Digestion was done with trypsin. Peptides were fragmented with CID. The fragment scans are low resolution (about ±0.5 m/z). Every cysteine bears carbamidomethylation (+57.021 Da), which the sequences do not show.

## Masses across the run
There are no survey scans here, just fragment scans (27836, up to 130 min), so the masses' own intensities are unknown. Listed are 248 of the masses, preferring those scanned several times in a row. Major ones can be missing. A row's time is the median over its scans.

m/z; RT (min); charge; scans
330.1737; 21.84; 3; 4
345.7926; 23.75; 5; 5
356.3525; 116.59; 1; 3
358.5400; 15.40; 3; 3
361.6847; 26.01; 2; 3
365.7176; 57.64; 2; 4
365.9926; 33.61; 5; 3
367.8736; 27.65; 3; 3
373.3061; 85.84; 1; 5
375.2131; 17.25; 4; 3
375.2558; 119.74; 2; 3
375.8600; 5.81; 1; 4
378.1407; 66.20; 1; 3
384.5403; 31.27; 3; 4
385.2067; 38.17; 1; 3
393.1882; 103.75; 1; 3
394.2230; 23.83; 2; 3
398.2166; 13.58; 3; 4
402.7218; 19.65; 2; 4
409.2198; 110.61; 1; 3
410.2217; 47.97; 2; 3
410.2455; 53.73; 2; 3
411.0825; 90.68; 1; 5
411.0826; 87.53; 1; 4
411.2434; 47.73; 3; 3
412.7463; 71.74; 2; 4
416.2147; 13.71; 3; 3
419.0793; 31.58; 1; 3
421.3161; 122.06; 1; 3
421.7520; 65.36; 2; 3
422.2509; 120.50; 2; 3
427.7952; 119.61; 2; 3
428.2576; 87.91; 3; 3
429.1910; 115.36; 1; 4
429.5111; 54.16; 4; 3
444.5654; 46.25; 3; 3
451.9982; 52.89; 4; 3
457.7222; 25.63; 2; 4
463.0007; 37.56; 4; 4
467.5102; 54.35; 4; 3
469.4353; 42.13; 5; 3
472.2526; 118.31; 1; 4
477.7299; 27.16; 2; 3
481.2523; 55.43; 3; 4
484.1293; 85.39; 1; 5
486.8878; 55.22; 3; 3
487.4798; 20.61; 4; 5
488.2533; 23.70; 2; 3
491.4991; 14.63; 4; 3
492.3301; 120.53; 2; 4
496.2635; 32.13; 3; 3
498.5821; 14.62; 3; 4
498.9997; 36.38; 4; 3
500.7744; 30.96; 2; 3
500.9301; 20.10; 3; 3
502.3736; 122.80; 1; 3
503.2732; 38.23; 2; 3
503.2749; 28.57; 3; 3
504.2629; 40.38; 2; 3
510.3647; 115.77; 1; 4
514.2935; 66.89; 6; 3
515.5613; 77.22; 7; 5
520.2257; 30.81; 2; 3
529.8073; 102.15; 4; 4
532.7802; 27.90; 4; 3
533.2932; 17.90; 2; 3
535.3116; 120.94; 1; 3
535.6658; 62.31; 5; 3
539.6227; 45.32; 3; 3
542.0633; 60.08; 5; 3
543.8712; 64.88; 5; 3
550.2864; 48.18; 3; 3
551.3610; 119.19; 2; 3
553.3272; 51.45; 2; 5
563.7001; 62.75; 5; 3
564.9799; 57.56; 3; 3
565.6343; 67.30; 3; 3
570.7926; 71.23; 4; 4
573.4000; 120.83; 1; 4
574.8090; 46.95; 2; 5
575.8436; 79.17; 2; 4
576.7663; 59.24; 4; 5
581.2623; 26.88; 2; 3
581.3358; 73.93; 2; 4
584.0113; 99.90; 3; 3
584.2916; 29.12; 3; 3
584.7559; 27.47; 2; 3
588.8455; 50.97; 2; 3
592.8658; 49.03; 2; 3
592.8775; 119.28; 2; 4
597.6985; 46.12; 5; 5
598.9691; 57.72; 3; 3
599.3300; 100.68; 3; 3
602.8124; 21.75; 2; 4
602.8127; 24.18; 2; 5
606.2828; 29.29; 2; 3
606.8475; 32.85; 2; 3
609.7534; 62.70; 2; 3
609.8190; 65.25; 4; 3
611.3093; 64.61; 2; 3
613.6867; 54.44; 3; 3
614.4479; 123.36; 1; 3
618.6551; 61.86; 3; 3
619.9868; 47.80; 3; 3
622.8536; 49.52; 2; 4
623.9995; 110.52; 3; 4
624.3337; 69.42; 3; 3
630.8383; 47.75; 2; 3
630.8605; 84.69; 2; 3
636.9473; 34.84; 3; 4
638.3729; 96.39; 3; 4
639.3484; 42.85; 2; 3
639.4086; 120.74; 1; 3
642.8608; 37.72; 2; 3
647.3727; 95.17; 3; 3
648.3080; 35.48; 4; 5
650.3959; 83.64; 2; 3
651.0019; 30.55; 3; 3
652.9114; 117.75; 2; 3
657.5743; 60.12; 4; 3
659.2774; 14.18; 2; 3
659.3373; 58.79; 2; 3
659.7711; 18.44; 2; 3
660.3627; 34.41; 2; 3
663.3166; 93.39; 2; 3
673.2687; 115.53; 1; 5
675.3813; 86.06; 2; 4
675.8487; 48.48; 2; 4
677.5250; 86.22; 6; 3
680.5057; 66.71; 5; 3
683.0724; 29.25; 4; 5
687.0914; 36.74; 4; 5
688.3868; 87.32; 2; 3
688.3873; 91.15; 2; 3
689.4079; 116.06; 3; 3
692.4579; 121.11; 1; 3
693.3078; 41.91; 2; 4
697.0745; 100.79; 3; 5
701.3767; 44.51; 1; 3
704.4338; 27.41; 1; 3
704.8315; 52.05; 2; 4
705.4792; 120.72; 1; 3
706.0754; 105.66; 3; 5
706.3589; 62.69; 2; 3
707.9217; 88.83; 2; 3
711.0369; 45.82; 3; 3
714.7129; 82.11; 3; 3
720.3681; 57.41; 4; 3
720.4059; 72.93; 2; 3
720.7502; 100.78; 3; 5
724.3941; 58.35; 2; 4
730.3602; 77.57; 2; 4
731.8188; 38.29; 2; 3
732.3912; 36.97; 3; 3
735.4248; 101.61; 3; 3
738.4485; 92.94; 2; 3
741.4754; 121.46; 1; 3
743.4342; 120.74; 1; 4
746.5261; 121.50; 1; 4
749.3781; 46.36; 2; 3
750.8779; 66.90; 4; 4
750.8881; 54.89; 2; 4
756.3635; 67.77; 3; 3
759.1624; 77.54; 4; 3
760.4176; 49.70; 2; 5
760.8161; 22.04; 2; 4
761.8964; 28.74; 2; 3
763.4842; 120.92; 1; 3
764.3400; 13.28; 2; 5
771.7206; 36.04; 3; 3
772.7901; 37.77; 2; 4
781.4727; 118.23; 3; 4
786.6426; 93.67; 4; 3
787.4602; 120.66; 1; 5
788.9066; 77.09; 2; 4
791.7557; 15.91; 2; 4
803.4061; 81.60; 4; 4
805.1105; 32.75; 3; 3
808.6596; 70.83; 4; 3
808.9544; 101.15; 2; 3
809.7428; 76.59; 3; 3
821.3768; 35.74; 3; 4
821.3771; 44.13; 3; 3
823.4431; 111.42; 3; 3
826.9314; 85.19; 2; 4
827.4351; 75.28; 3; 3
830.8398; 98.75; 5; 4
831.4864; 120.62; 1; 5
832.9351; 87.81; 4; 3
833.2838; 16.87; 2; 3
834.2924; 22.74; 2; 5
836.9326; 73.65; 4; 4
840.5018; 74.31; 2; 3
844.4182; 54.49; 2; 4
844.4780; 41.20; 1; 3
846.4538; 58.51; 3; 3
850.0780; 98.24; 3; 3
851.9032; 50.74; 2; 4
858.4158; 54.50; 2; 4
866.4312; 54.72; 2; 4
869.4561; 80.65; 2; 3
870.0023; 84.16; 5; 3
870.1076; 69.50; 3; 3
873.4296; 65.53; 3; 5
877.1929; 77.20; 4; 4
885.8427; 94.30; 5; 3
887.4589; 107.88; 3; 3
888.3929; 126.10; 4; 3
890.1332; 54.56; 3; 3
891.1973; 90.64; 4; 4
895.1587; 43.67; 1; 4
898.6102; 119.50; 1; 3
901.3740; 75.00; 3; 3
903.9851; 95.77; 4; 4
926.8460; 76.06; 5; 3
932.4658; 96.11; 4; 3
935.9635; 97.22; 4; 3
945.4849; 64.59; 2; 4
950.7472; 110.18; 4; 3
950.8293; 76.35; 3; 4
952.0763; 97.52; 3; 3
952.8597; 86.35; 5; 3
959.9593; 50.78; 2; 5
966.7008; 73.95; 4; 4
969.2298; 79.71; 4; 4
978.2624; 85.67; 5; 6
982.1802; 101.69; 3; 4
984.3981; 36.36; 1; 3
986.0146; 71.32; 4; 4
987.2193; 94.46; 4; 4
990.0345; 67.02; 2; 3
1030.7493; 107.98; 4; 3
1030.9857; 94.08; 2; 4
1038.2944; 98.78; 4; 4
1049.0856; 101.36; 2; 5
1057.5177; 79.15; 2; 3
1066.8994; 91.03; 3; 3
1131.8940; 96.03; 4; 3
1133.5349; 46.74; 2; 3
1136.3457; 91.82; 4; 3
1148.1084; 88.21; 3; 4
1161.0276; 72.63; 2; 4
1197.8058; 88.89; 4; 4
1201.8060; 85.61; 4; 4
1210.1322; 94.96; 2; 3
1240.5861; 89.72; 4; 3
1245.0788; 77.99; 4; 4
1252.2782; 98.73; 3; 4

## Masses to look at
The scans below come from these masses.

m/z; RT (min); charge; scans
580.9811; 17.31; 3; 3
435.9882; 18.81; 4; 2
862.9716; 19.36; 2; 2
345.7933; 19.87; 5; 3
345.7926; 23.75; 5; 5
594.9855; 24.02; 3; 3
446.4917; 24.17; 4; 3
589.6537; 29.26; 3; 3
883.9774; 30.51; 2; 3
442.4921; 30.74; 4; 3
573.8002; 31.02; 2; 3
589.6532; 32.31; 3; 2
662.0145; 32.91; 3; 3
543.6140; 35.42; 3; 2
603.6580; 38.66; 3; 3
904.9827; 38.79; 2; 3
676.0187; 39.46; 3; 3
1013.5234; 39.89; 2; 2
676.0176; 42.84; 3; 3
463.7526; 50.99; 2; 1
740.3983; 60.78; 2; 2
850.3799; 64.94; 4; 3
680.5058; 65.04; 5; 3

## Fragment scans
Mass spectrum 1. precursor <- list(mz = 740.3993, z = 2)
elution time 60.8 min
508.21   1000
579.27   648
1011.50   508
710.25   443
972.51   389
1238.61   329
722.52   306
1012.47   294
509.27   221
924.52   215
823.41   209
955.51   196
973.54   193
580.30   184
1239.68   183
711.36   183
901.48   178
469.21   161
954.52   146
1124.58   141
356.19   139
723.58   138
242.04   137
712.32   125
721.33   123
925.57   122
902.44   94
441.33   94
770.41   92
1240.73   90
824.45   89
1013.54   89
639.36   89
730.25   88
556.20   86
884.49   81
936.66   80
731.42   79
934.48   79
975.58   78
Leading candidate: QINQLLNWHWK [80%] / QINLQLNWHWK [5%] / none of these [15%]
Peak annotations (first sequence):
  770.41 y5
  1124.58 y8
  1238.61 y9
  242.04 b2
  356.19 b3
  710.25 b6
  824.45 b7
  639.36 y4-17
  579.27 b5-18
  711.36 b6 isotope
  1239.68 y9 isotope

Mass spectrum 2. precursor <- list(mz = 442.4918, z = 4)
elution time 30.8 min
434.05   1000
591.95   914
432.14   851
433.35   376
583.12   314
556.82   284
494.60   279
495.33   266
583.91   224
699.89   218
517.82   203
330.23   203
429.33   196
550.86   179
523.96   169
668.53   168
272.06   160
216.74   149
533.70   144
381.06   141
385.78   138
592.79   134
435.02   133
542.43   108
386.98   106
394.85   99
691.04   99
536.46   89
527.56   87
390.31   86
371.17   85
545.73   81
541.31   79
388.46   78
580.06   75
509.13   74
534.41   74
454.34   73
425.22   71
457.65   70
Leading candidate: VVHASDK(+42.01)TVEVKPGMK [65%] / VVHASDKTVEVK(+42.01)PGMK [25%] / (+42.01)-VVHASDKTVEVKPGMK [5%]
Peak annotations (first sequence):
  432.14 y4
  216.74 y4(2+)
  394.85 y7(2+)
  580.06 y10(2+)
  454.34 y12(3+)
  556.82 y15(3+)
  390.31 b7(2+)
  668.53 b12(2+)
  330.23 y6(2+) or y9(3+)

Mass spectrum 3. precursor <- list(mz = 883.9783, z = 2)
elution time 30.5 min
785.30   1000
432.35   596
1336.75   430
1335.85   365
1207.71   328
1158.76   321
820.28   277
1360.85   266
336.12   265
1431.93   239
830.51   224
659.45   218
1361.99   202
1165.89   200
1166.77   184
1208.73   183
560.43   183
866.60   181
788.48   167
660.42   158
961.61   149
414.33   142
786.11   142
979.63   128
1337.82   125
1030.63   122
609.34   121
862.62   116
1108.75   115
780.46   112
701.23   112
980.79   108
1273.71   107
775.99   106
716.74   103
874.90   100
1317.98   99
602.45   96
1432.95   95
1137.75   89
Leading candidate: VVHASDK(+42.01)TVEVKPGMK [85%] / VVHASDKTVEVK(+42.01)PGMK [10%]
Peak annotations (first sequence):
  432.35 y4
  560.43 y5
  659.45 y6
  788.48 y7
  1158.76 y10
  1273.71 y11
  1360.85 y12
  1431.93 y13
  716.74 y13(2+)
  785.30 y14(2+)
  609.34 b6
  979.63 b9
  1108.75 b10
  1207.71 b11
  1335.85 b12
  414.33 y4-18
  775.99 y14-18(2+)
  862.62 b8-18
  961.61 b9-18
  874.90 prec-18(2+)
  1208.73 b11 isotope
  1361.99 y12 isotope

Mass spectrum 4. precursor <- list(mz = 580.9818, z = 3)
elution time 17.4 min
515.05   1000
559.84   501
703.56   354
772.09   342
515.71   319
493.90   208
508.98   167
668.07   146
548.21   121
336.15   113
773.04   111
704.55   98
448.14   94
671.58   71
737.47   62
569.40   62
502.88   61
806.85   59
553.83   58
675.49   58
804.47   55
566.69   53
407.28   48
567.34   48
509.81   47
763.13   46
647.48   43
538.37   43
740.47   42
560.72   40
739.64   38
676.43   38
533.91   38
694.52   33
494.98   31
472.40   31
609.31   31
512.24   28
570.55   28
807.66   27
Against scan 3, this peptide measures about 26.02 Da lighter. Recurring here: that scan's b6. Shifted by that mass, divided by the ion's charge: that scan's y13(2+) to 703.56, y14(2+) to 772.09.
Leading candidate: VVHASDKTVEVKPGM(+15.99)K [95%]
Peak annotations:
  448.14 y4
  675.49 y6
  804.47 y7
  502.88 y9(2+)
  668.07 y12(2+)
  703.56 y13(2+)
  772.09 y14(2+)
  515.05 y14(3+)
  548.21 y15(3+)
  336.15 b3
  407.28 b4
  609.31 b6
  737.47 b7
  533.91 b10(2+)
  647.48 b12(2+)
  493.90 y9-18(2+)

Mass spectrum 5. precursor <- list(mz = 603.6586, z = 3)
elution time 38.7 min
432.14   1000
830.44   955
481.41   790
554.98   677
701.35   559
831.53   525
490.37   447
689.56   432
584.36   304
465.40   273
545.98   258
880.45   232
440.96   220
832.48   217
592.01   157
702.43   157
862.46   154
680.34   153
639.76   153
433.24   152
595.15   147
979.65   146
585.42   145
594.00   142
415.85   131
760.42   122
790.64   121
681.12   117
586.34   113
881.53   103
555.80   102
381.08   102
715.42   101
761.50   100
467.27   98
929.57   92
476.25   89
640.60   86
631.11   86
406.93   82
Leading candidate: VVHASDK(+42.01)TVEVK(+42.01)PGMK [40%] / none of these [60%]
Peak annotations:
  432.14 y4
  701.35 y6
  830.44 y7
  415.85 y7(2+)
  929.57 y8
  465.40 y8(2+)
  880.45 b8
  440.96 b8(2+)
  979.65 b9
  490.37 b9(2+)
  554.98 b10(2+)
  689.56 b12(2+)
  584.36 y5-18
  592.01 y10-18(2+)
  476.25 b5-18
  862.46 b8-18
  481.41 b9-18(2+)
  545.98 b10-18(2+)
  680.34 b12-18(2+)
  433.24 y4 isotope
  585.42 y5-18 isotope
  702.43 y6 isotope
  831.53 y7 isotope
  881.53 b8 isotope

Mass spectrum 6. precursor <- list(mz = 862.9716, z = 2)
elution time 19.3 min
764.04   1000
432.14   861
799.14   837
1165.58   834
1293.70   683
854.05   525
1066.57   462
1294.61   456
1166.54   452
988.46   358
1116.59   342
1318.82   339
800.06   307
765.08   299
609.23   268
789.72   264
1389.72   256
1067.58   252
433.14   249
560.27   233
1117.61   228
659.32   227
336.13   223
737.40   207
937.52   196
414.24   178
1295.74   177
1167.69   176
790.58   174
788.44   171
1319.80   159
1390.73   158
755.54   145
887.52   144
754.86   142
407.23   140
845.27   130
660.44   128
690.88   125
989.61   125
Relative to scan 4, this peptide measures about 15.99 Da lighter. The peaks in common include scan 4's b3, b4, b6 and b7. Shifted by that mass, divided by the ion's charge: scan 4's y4 to 432.14, y6 to 659.32, y7 to 788.44, y14(2+) to 764.04.
Leading candidate: VVHASDKTVEVKPGMK [99%]
Peak annotations:
  432.14 y4
  560.27 y5
  659.32 y6
  788.44 y7
  887.52 y8
  988.46 y9
  1116.59 y10
  1318.82 y12
  1389.72 y13
  764.04 y14(2+)
  336.13 b3
  407.23 b4
  609.23 b6
  737.40 b7
  937.52 b9
  1066.57 b10
  1165.58 b11
  1293.70 b12
  1390.73 b13
  414.24 y4-18
  754.86 y14-18(2+)
  854.05 prec-18(2+)
  433.14 y4 isotope
  660.44 y6 isotope
  989.61 y9 isotope
  1067.58 b10 isotope
  1117.61 y10 isotope
  1166.54 b11 isotope
  1294.61 b12 isotope
  1319.80 y12 isotope

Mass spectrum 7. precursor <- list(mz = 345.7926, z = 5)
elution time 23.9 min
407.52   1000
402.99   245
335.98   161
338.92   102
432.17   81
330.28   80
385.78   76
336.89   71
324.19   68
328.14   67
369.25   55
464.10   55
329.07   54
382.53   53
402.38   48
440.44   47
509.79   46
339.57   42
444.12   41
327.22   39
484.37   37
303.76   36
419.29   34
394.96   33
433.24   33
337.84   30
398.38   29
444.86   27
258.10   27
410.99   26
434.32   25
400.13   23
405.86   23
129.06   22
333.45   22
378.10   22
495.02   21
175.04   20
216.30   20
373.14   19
The same neutral mass as scan 6, at another charge, but 5 min later. The peaks in common include that scan's b3, b4 and y4.
Leading candidate: VVHASDKTVEVKPGMK [99%]
Peak annotations:
  432.17 y4
  335.98 b3
  407.52 b4
  330.28 y6(2+) or y9(3+)
  433.24 y4 isotope

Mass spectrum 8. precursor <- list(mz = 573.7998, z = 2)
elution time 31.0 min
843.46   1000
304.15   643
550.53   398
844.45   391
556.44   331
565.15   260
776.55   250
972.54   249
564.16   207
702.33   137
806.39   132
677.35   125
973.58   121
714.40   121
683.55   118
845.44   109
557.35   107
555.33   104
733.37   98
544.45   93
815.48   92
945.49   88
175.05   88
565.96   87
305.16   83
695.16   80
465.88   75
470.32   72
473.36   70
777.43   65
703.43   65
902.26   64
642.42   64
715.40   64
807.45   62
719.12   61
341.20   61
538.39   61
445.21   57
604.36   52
Leading candidate: AIREIMEER [99%]
Peak annotations:
  175.05 y1
  304.15 y2
  564.16 y4
  677.35 y5
  806.39 y6
  538.39 y8(2+)
  341.20 b3
  470.32 b4
  714.40 b6
  843.46 b7
  972.54 b8
  945.49 y7-17
  555.33 a5
  815.48 a7
  565.15 prec-18(2+)
  715.40 b6 isotope
  807.45 y6 isotope
  844.45 b7 isotope
  973.58 b8 isotope

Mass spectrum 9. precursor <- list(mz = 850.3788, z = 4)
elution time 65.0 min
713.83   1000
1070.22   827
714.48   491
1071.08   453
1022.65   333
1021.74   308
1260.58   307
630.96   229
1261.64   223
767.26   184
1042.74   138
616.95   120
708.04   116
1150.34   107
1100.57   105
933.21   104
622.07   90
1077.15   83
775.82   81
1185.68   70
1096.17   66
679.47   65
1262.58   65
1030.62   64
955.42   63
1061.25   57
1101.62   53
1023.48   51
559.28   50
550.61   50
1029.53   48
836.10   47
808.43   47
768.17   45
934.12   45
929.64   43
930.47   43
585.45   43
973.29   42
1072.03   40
Leading candidate: LGYTTGHIWACPPSEGDDYIFHCHPPDQK [90%]
Peak annotations:
  929.64 y15(2+)
  1021.74 y17(2+)
  1070.22 y18(2+)
  713.83 y18(3+)
  1150.34 y19(2+)
  767.26 y19(3+)
  1185.68 y20(2+)
  1022.65 y26(3+)
  1077.15 y27(3+)
  1029.53 b9
  1100.57 b10
  1260.58 b11
  630.96 b11(2+)
  679.47 b12(2+)
  836.10 b15(2+)
  1101.62 b10 isotope
  1261.64 b11 isotope

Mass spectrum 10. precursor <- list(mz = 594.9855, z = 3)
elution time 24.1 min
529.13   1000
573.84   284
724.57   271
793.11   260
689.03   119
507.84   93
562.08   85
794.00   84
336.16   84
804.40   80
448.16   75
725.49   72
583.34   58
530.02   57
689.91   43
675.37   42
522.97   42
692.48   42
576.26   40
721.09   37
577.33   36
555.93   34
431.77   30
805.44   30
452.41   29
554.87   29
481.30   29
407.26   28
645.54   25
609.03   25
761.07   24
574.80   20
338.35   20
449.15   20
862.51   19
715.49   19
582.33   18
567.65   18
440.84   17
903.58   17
Relative to scan 3, the neutral mass is about 15.99 Da heavier. Shifted by that mass, divided by the ion's charge: scan 3's y4 to 448.16, y5 to 576.26, y6 to 675.37, y7 to 804.40, y13(2+) to 724.57.
Leading candidate: VVHASDK(+42.01)TVEVKPGM(+15.99)K [95%]
Peak annotations:
  448.16 y4
  576.26 y5
  675.37 y6
  804.40 y7
  452.41 y8(2+)
  645.54 y11(2+)
  689.03 y12(2+)
  724.57 y13(2+)
  793.11 y14(2+)
  529.13 y14(3+)
  562.08 y15(3+)
  336.16 b3
  407.26 b4
  554.87 b10(2+)
  449.15 y4 isotope
  805.44 y7 isotope

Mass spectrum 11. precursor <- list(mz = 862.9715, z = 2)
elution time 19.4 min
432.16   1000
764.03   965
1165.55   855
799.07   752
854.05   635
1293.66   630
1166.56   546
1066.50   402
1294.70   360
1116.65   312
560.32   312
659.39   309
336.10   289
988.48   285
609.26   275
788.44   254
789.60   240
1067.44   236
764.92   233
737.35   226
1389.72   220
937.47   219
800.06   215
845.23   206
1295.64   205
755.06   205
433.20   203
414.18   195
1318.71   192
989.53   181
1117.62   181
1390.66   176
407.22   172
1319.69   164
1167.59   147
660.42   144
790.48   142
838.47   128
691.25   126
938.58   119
Same precursor as scan 6 and at about the same time. Recurring here: scan 6's y5, y6, y7, y9, y10, y12, y13 and y14(2+).
Leading candidate: VVHASDKTVEVKPGMK [99%]
Peak annotations:
  432.16 y4
  560.32 y5
  659.39 y6
  788.44 y7
  988.48 y9
  1116.65 y10
  1318.71 y12
  1389.72 y13
  764.03 y14(2+)
  336.10 b3
  407.22 b4
  609.26 b6
  737.35 b7
  838.47 b8
  937.47 b9
  1066.50 b10
  1165.55 b11
  1293.66 b12
  414.18 y4-18
  755.06 y14-18(2+)
  854.05 prec-18(2+)
  433.20 y4 isotope
  660.42 y6 isotope
  938.58 b9 isotope
  989.53 y9 isotope
  1067.44 b10 isotope
  1117.62 y10 isotope
  1166.56 b11 isotope
  1294.70 b12 isotope
  1319.69 y12 isotope

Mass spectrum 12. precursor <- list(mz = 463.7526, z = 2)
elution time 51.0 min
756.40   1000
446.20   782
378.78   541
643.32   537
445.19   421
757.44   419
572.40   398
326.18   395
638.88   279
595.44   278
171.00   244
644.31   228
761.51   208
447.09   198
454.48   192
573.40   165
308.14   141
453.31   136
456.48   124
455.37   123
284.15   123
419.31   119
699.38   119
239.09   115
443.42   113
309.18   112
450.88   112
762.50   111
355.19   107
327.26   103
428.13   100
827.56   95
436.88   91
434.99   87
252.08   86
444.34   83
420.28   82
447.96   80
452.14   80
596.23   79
Leading candidate: VALADKYF [99%]
Peak annotations:
  572.40 y4
  643.32 y5
  756.40 y6
  378.78 y6(2+)
  827.56 y7
  171.00 b2
  284.15 b3
  355.19 b4
  761.51 b7
  452.14 b5-18
  573.40 y4 isotope
  644.31 y5 isotope
  757.44 y6 isotope
  762.50 b7 isotope

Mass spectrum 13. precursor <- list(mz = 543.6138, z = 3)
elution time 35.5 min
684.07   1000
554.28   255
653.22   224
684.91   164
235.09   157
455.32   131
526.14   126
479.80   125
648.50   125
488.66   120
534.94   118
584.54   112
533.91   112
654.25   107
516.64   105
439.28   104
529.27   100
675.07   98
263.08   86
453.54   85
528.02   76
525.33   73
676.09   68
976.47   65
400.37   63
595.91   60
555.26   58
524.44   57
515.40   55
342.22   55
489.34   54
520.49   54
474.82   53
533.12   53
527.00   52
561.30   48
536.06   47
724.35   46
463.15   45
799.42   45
Leading candidate: YVAQVDKTAVDTYR [99%]
Peak annotations:
  439.28 y3
  554.28 y4
  653.22 y5
  724.35 y6
  534.94 y9(2+)
  584.54 y10(2+)
  648.50 y11(2+)
  684.07 y12(2+)
  263.08 b2
  561.30 b5
  453.54 b8(2+)
  976.47 b9
  488.66 b9(2+)
  595.91 b11(2+)
  479.80 b9-18(2+)
  529.27 b10-18(2+)
  235.09 a2
  555.26 y4 isotope
  654.25 y5 isotope

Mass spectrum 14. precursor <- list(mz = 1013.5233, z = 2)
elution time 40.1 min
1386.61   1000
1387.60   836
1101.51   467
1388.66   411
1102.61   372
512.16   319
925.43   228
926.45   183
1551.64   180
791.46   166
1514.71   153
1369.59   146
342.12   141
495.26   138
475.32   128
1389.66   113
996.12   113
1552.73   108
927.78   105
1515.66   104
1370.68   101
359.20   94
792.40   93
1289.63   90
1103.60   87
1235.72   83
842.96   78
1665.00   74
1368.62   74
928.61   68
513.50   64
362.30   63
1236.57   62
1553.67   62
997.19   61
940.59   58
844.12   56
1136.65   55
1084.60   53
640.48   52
Leading candidate: GNK(+42.01)K(+42.01)KPGMPNVSNDLSQK [90%]
Peak annotations:
  362.30 y3
  475.32 y4
  791.46 y7
  1101.51 y10
  1289.63 y12
  1386.61 y13
  1514.71 y14
  842.96 y15(2+)
  927.78 y16(2+)
  342.12 b3
  512.16 b4
  640.48 b5
  925.43 b8
  1136.65 b10
  1235.72 b11
  1551.64 b14
  940.59 b17(2+)
  1084.60 y10-17
  1368.62 y13-18
  1369.59 y13-17
  495.26 b4-17
  792.40 y7 isotope
  1102.61 y10 isotope
  1236.57 b11 isotope
  1370.68 y13-17 isotope
  1387.60 y13 isotope
  1515.66 y14 isotope
  1552.73 b14 isotope

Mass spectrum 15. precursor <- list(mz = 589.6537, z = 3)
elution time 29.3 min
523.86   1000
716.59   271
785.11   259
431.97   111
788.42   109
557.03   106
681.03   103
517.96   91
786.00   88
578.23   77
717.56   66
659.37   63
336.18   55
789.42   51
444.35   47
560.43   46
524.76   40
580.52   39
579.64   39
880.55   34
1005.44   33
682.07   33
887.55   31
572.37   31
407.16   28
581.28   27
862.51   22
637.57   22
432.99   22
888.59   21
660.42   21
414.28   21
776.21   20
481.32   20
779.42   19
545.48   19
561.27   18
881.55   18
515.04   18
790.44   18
The same neutral mass as scan 3, at another charge. Shared peaks include that scan's y5, y6, y7, y13(2+) and y14(2+).
Leading candidate: VVHASDK(+42.01)TVEVKPGMK [99%]
Peak annotations:
  560.43 y5
  659.37 y6
  788.42 y7
  887.55 y8
  444.35 y8(2+)
  637.57 y11(2+)
  681.03 y12(2+)
  716.59 y13(2+)
  785.11 y14(2+)
  523.86 y14(3+)
  557.03 y15(3+)
  336.18 b3
  407.16 b4
  779.42 b7
  880.55 b8
  414.28 y4-18
  862.51 b8-18
  431.97 b8-18(2+) or y4
  517.96 y14-18(3+) or y14-17(3+)
  561.27 y5 isotope
  660.42 y6 isotope
  789.42 y7 isotope
  881.55 b8 isotope
  888.59 y8 isotope

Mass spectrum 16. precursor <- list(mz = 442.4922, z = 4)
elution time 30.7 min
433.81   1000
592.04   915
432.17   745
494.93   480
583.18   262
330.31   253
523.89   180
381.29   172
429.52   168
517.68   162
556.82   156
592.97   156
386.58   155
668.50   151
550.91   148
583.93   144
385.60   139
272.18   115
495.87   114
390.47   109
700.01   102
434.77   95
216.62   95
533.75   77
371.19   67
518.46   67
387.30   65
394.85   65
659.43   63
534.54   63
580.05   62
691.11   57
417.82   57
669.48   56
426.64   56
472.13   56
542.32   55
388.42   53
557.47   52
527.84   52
The same neutral mass as scan 15, in a different charge state. Recurring here: that scan's y6, y14(3+) and y15(3+).
Leading candidate: VVHASDK(+42.01)TVEVKPGMK [75%] / VVHASDKTVEVK(+42.01)PGMK [10%] / none of these [15%]
Peak annotations (first sequence):
  432.17 y4
  216.62 y4(2+)
  659.43 y6
  394.85 y7(2+)
  494.93 y9(2+)
  580.05 y10(2+)
  523.89 y14(3+)
  556.82 y15(3+)
  390.47 b7(2+)
  668.50 b12(2+)
  542.32 y5-18
  330.31 y6(2+) or y9(3+)

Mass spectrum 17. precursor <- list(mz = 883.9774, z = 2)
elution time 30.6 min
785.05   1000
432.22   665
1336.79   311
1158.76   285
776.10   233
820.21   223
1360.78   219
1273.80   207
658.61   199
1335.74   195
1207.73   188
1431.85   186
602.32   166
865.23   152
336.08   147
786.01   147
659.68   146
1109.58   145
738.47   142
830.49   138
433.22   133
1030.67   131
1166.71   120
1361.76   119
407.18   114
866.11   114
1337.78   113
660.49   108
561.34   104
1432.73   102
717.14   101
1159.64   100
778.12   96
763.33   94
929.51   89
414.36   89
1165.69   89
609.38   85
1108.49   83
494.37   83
The same neutral mass as scan 15, in a different charge state. A modification may sit on another residue here, which would move the fragments between the two sites. The peaks in common include scan 15's b3, b4 and y14(2+).
Leading candidate: VVHASDKTVEVK(+42.01)PGMK [99%]
Peak annotations:
  432.22 y4
  602.32 y5
  830.49 y7
  929.51 y8
  1030.67 y9
  1158.76 y10
  1273.80 y11
  1360.78 y12
  1431.85 y13
  785.05 y14(2+)
  336.08 b3
  407.18 b4
  494.37 b5
  609.38 b6
  1165.69 b11
  1335.74 b12
  414.36 y4-18
  776.10 y14-18(2+)
  433.22 y4 isotope
  1159.64 y10 isotope
  1361.76 y12 isotope

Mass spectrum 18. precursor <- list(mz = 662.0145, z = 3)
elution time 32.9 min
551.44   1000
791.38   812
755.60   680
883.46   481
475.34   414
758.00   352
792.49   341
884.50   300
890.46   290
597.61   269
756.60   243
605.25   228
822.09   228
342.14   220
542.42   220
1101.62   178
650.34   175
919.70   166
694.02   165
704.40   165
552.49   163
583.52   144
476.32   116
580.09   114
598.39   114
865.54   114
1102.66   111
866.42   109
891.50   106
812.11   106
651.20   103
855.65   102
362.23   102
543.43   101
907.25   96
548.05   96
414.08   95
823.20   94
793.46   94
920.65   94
Against scan 14, the neutral mass is about 42.01 Da lighter. The peaks in common include that scan's b3, y3, y4, y7 and y10. Moved by the same mass, divided by the ion's charge: scan 14's b8 to 883.46, b17(2+) to 919.70, y15(2+) to 822.09, y16(2+) to 907.25.
Leading candidate: GNK(+42.01)KKPGMPNVSNDLSQK [70%] / (+42.01)-GNKKKPGMPNVSNDLSQK [15%] / GNKK(+42.01)KPGMPNVSNDLSQK [10%]
Peak annotations (first sequence):
  362.23 y3
  475.34 y4
  704.40 y6
  791.38 y7
  890.46 y8
  1101.62 y10
  551.44 y10(2+)
  694.02 y13(2+)
  758.00 y14(2+)
  822.09 y15(2+)
  907.25 y16(2+)
  605.25 y16(3+)
  342.14 b3
  883.46 b8
  548.05 b10(2+)
  597.61 b11(2+)
  755.60 b14(2+)
  812.11 b15(2+)
  855.65 b16(2+)
  919.70 b17(2+)
  865.54 b8-18
  542.42 y10-18(2+) or y15-18(3+)
  476.32 y4 isotope
  792.49 y7 isotope
  884.50 b8 isotope
  891.50 y8 isotope
  1102.66 y10 isotope

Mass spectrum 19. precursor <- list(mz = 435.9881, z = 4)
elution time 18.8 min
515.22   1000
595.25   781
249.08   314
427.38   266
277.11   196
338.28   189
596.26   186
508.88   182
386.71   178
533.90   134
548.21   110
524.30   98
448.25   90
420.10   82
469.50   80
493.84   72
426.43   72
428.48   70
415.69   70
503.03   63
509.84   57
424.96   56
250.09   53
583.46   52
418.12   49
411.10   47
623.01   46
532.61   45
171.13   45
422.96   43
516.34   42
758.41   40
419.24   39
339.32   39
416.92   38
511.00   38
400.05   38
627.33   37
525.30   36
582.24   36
Same neutral mass as scan 4, in a different charge state. Recurring here: scan 4's b10(2+), y4, y9(2+), y14(3+) and y15(3+).
Leading candidate: VVHASDKTVEVKPGM(+15.99)K [95%]
Peak annotations:
  448.25 y4
  338.28 y6(2+)
  503.03 y9(2+)
  515.22 y14(3+)
  548.21 y15(3+)
  420.10 b8(2+)
  533.90 b10(2+)
  583.46 b11(2+)
  277.11 y2-17
  171.13 a2
  469.50 b9(2+) or y13(3+)

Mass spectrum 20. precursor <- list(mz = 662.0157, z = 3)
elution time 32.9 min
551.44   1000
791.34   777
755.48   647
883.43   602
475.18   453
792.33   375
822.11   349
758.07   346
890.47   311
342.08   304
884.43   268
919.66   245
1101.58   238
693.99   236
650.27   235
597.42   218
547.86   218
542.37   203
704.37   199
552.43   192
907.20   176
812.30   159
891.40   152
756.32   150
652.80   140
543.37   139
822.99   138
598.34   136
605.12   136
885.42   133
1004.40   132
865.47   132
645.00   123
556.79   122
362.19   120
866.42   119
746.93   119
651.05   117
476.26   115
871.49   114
Relative to scan 14, this peptide measures about 42.01 Da lighter. Recurring here: that scan's b3, y3, y4, y7 and y10. Moved by the same mass, divided by the ion's charge: scan 14's b8 to 883.43, b17(2+) to 919.66, y15(2+) to 822.11, y16(2+) to 907.20.
Leading candidate: GNK(+42.01)KKPGMPNVSNDLSQK [70%] / GNKK(+42.01)KPGMPNVSNDLSQK [20%] / (+42.01)-GNKKKPGMPNVSNDLSQK [5%] / GNKKK(+42.01)PGMPNVSNDLSQK [5%]
Peak annotations (first sequence):
  362.19 y3
  475.18 y4
  704.37 y6
  791.34 y7
  890.47 y8
  1004.40 y9
  1101.58 y10
  551.44 y10(2+)
  693.99 y13(2+)
  758.07 y14(2+)
  822.11 y15(2+)
  907.20 y16(2+)
  605.12 y16(3+)
  342.08 b3
  883.43 b8
  547.86 b10(2+)
  597.42 b11(2+)
  755.48 b14(2+)
  812.30 b15(2+)
  919.66 b17(2+)
  865.47 b8-18
  476.26 y4 isotope
  792.33 y7 isotope
  884.43 b8 isotope
  891.40 y8 isotope

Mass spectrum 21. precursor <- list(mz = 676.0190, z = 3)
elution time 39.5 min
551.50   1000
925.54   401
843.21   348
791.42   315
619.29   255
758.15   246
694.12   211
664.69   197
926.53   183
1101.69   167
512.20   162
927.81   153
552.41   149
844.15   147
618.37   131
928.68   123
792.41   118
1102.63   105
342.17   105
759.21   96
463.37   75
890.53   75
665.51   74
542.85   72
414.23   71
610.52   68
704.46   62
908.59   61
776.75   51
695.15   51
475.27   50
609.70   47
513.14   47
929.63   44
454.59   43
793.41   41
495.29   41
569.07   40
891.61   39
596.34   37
The same neutral mass as scan 14, at another charge. Recurring here: scan 14's b3, b8, y4, y7, y10, y15(2+) and y16(2+).
Leading candidate: GNK(+42.01)K(+42.01)KPGMPNVSNDLSQK [80%] / GNK(+42.01)KK(+42.01)PGMPNVSNDLSQK [5%]
Peak annotations (first sequence):
  475.27 y4
  704.46 y6
  791.42 y7
  890.53 y8
  1101.69 y10
  551.50 y10(2+)
  694.12 y13(2+)
  758.15 y14(2+)
  843.21 y15(2+)
  927.81 y16(2+)
  619.29 y16(3+)
  342.17 b3
  925.54 b8
  463.37 b8(2+)
  569.07 b10(2+)
  618.37 b11(2+)
  495.29 b4-17
  908.59 b8-17
  792.41 y7 isotope
  891.61 y8 isotope
  926.53 b8 isotope
  1102.63 y10 isotope

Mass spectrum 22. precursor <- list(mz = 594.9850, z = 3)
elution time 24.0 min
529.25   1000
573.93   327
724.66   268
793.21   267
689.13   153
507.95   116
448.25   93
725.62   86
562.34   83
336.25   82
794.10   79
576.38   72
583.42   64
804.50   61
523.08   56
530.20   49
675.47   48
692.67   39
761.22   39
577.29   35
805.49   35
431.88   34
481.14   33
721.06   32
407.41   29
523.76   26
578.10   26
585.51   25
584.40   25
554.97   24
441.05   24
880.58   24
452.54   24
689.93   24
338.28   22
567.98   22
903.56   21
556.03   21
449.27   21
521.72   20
Same precursor as scan 10 and at about the same time. Shared peaks include scan 10's y5, y6, y7, y12(2+), y13(2+), y14(2+), y14(3+) and y15(3+).
Leading candidate: VVHASDK(+42.01)TVEVKPGM(+15.99)K [95%]
Peak annotations:
  448.25 y4
  576.38 y5
  675.47 y6
  338.28 y6(2+)
  804.50 y7
  903.56 y8
  689.13 y12(2+)
  724.66 y13(2+)
  793.21 y14(2+)
  529.25 y14(3+)
  562.34 y15(3+)
  336.25 b3
  407.41 b4
  880.58 b8
  554.97 b10(2+)
  449.27 y4 isotope
  577.29 y5 isotope
  805.49 y7 isotope

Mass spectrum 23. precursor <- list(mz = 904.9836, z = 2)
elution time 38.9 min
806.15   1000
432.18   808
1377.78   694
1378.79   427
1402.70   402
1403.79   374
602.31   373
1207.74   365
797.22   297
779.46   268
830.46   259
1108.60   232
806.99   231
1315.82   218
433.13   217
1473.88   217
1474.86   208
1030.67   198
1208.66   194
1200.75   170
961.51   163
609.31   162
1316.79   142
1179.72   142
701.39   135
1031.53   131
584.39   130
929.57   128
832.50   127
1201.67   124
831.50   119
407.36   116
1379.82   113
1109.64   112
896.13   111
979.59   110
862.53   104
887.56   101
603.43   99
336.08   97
Compared with scan 3, the neutral mass is about 42.01 Da heavier. The peaks in common include scan 3's b6, b9, b10, b11 and y4. Moved by the same mass: that scan's b12 to 1377.78, y5 to 602.31, y6 to 701.39, y7 to 830.46, y10 to 1200.75.
Leading candidate: VVHASDK(+42.01)TVEVK(+42.01)PGMK [90%]
Peak annotations:
  432.18 y4
  602.31 y5
  701.39 y6
  830.46 y7
  929.57 y8
  1030.67 y9
  1200.75 y10
  1315.82 y11
  1402.70 y12
  1473.88 y13
  806.15 y14(2+)
  336.08 b3
  407.36 b4
  609.31 b6
  779.46 b7
  979.59 b9
  1108.60 b10
  1207.74 b11
  1377.78 b12
  584.39 y5-18
  862.53 b8-18
  961.51 b9-18
  1179.72 a11
  896.13 prec-18(2+)
  433.13 y4 isotope
  603.43 y5 isotope
  831.50 y7 isotope
  1031.53 y9 isotope
  1109.64 b10 isotope
  1201.67 y10 isotope
  1208.66 b11 isotope
  1316.79 y11 isotope
  1378.79 b12 isotope
  1403.79 y12 isotope

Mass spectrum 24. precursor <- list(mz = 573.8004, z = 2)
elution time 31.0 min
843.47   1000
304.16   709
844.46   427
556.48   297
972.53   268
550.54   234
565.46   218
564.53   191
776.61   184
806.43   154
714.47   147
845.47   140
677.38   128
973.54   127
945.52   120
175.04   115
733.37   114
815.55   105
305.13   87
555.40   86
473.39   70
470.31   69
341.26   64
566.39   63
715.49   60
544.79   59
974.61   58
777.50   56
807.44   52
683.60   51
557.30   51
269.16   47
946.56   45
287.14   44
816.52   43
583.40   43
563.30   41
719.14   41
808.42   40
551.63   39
The same precursor as scan 8 and at about the same time. Recurring here: scan 8's b4, b6, b7, b8, y1, y2, y5 and y6.
Leading candidate: AIREIMEER [99%]
Peak annotations:
  175.04 y1
  304.16 y2
  677.38 y5
  806.43 y6
  341.26 b3
  470.31 b4
  583.40 b5
  714.47 b6
  843.47 b7
  972.53 b8
  287.14 y2-17
  945.52 y7-17
  555.40 a5
  715.49 b6 isotope
  807.44 y6 isotope
  844.46 b7 isotope
  946.56 y7-17 isotope
  973.54 b8 isotope

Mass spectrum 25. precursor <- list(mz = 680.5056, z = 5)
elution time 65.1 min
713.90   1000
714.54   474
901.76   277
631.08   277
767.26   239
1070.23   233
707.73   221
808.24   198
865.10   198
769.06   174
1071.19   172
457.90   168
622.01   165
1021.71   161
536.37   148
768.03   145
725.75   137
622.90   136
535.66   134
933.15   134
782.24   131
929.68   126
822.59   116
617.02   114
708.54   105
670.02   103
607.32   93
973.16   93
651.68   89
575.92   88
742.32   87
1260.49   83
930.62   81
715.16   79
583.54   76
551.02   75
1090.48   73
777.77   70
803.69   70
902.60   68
The same neutral mass as scan 9, in a different charge state and at about the same time. The peaks in common include that scan's b11, b11(2+), y15(2+), y17(2+), y18(2+), y18(3+) and y19(3+).
Leading candidate: LGYTTGHIWACPPSEGDDYIFHCHPPDQK [90%]
Peak annotations:
  583.54 y9(2+)
  865.10 y14(2+)
  929.68 y15(2+)
  973.16 y16(2+)
  1021.71 y17(2+)
  1070.23 y18(2+)
  713.90 y18(3+)
  767.26 y19(3+)
  536.37 b5
  551.02 b10(2+)
  1260.49 b11
  631.08 b11(2+)

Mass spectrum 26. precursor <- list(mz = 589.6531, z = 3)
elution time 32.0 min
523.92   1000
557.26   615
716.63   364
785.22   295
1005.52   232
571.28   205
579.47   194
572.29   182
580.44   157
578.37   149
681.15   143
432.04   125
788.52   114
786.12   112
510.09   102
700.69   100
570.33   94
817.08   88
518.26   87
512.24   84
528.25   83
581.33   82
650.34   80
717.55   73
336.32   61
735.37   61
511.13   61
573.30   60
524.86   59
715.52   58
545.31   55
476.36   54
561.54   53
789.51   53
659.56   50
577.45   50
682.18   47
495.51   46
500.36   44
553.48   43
Same precursor as scan 15, but 3 min later. Shared peaks include that scan's b3, y6, y7, y12(2+), y13(2+), y14(2+) and y14(3+).
Leading candidate: VVHASDK(+42.01)TVEVKPGMK [95%]
Peak annotations:
  659.56 y6
  788.52 y7
  681.15 y12(2+)
  716.63 y13(2+)
  785.22 y14(2+)
  523.92 y14(3+)
  336.32 b3
  476.36 b5-18
  432.04 b8-18(2+) or y4
  789.51 y7 isotope

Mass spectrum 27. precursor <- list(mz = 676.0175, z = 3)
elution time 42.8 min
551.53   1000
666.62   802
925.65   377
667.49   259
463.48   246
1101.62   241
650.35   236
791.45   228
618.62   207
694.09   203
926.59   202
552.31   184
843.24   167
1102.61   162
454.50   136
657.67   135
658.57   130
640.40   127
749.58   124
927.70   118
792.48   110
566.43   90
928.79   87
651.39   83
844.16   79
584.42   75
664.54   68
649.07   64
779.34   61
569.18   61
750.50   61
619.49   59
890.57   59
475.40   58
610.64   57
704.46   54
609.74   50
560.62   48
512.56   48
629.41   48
Leading candidate: GNK(+42.01)K(+42.01)KPGMPNVSNDLSQK [40%] / GNK(+42.01)KK(+42.01)PGMPNVSNDLSQK [30%] / GNKK(+42.01)K(+42.01)PGMPNVSNDLSQK [15%]
Peak annotations (first sequence):
  475.40 y4
  704.46 y6
  791.45 y7
  890.57 y8
  1101.62 y10
  551.53 y10(2+)
  694.09 y13(2+)
  843.24 y15(2+)
  640.40 b5
  925.65 b8
  463.48 b8(2+)
  569.18 b10(2+)
  618.62 b11(2+)
  792.48 y7 isotope
  926.59 b8 isotope
  1102.61 y10 isotope

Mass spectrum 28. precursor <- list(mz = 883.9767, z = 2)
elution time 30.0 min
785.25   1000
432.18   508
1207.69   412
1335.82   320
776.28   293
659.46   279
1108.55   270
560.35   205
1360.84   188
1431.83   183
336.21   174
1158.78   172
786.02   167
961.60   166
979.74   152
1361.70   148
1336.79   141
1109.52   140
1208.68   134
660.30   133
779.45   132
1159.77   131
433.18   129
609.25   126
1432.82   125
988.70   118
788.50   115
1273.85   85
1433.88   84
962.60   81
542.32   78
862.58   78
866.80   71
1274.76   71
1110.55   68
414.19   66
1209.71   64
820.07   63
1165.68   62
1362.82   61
The same neutral mass as scan 15, in a different charge state. Recurring here: scan 15's b3, b7, y5, y6, y7 and y14(2+).
Leading candidate: VVHASDK(+42.01)TVEVKPGMK [99%]
Peak annotations:
  432.18 y4
  560.35 y5
  659.46 y6
  788.50 y7
  988.70 y9
  1158.78 y10
  1273.85 y11
  1360.84 y12
  1431.83 y13
  785.25 y14(2+)
  336.21 b3
  609.25 b6
  779.45 b7
  1108.55 b10
  1207.69 b11
  1335.82 b12
  414.19 y4-18
  542.32 y5-18
  862.58 b8-18
  961.60 b9-18
  433.18 y4 isotope
  660.30 y6 isotope
  962.60 b9-18 isotope
  1109.52 b10 isotope
  1159.77 y10 isotope
  1208.68 b11 isotope
  1274.76 y11 isotope
  1336.79 b12 isotope
  1361.70 y12 isotope

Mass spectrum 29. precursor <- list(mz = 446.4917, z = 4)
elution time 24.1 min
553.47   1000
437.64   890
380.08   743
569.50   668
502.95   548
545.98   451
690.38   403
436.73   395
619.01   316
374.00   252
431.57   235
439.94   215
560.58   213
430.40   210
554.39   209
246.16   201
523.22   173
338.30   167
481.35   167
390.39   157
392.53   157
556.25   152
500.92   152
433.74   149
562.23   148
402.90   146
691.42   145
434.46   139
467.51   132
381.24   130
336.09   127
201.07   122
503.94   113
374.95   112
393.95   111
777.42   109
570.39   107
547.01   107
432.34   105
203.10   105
The same neutral mass as scan 22, in a different charge state and at about the same time. The peaks in common include scan 22's b3, y6(2+) and y15(3+).
Leading candidate: VVHASDK(+42.01)TVEVKPGM(+15.99)K [90%]
Peak annotations:
  338.30 y6(2+)
  402.90 y7(2+)
  502.95 y9(2+)
  392.53 y10(3+)
  562.23 y15(3+)
  336.09 b3
  390.39 b7(2+)
  481.35 b9-18(2+)
  545.98 b10-18(2+)

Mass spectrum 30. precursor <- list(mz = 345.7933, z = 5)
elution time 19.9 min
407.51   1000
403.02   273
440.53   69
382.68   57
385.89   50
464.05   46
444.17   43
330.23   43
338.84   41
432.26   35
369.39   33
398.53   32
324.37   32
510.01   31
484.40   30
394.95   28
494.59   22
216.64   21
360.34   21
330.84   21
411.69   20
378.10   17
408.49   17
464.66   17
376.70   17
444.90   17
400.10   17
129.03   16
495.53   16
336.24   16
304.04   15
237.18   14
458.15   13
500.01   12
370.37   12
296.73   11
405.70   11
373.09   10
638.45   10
Leading candidate: VVHASDKTVEVKPGMK [99%]
Peak annotations:
  394.95 y7(2+)
  407.51 b4
  494.59 b5
  369.39 b7(2+)
  408.49 b4 isotope

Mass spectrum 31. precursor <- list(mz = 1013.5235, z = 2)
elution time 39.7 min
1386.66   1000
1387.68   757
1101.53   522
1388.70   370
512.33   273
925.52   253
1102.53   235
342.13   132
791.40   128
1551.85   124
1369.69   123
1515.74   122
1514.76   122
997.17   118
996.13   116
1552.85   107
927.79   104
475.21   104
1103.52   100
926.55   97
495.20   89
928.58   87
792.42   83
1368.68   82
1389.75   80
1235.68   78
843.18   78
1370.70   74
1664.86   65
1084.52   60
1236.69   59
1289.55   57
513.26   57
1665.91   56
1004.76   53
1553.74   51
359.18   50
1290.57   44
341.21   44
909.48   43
Same precursor as scan 14 and at about the same time. Shared peaks include scan 14's y4, y7, y10, y12, y13, y14, y15(2+) and y16(2+).
Leading candidate: GNK(+42.01)K(+42.01)KPGMPNVSNDLSQK [90%]
Peak annotations:
  475.21 y4
  791.40 y7
  1101.53 y10
  1289.55 y12
  1386.66 y13
  1514.76 y14
  843.18 y15(2+)
  927.79 y16(2+)
  342.13 b3
  512.33 b4
  925.52 b8
  1235.68 b11
  1551.85 b14
  1664.86 b15
  1084.52 y10-17
  1368.68 y13-18
  1369.69 y13-17
  495.20 b4-17
  513.26 b4 isotope
  792.42 y7 isotope
  926.55 b8 isotope
  1102.53 y10 isotope
  1236.69 b11 isotope
  1290.57 y12 isotope
  1370.70 y13-17 isotope
  1387.68 y13 isotope
  1515.74 y14 isotope
  1552.85 b14 isotope
  1665.91 b15 isotope

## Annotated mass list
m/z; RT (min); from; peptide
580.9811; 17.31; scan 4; VVHASDKTVEVKPGM(+15.99)K
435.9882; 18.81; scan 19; VVHASDKTVEVKPGM(+15.99)K
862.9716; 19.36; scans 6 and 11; VVHASDKTVEVKPGMK
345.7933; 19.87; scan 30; VVHASDKTVEVKPGMK
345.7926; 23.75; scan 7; VVHASDKTVEVKPGMK
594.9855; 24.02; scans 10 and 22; VVHASDK(+42.01)TVEVKPGM(+15.99)K
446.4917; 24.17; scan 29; VVHASDK(+42.01)TVEVKPGM(+15.99)K
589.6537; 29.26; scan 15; VVHASDK(+42.01)TVEVKPGMK
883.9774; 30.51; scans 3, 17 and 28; VVHASDK(+42.01)TVEVKPGMK
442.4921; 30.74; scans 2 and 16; VVHASDK(+42.01)TVEVKPGMK (site uncertain)
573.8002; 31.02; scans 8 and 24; AIREIMEER
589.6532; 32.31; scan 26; VVHASDK(+42.01)TVEVKPGMK
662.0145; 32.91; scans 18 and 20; GNK(+42.01)KKPGMPNVSNDLSQK (site uncertain)
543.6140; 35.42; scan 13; YVAQVDKTAVDTYR
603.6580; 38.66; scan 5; VVHASDK(+42.01)TVEVK(+42.01)PGMK (only a guess)
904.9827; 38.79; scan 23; VVHASDK(+42.01)TVEVK(+42.01)PGMK
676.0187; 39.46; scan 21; GNK(+42.01)K(+42.01)KPGMPNVSNDLSQK (site uncertain)
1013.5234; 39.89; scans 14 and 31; GNK(+42.01)K(+42.01)KPGMPNVSNDLSQK
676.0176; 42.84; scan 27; GNK(+42.01)K(+42.01)KPGMPNVSNDLSQK (site uncertain)
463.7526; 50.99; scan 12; VALADKYF
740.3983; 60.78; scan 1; QINQLLNWHWK (uncertain)
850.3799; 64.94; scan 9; LGYTTGHIWACPPSEGDDYIFHCHPPDQK
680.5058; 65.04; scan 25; LGYTTGHIWACPPSEGDDYIFHCHPPDQK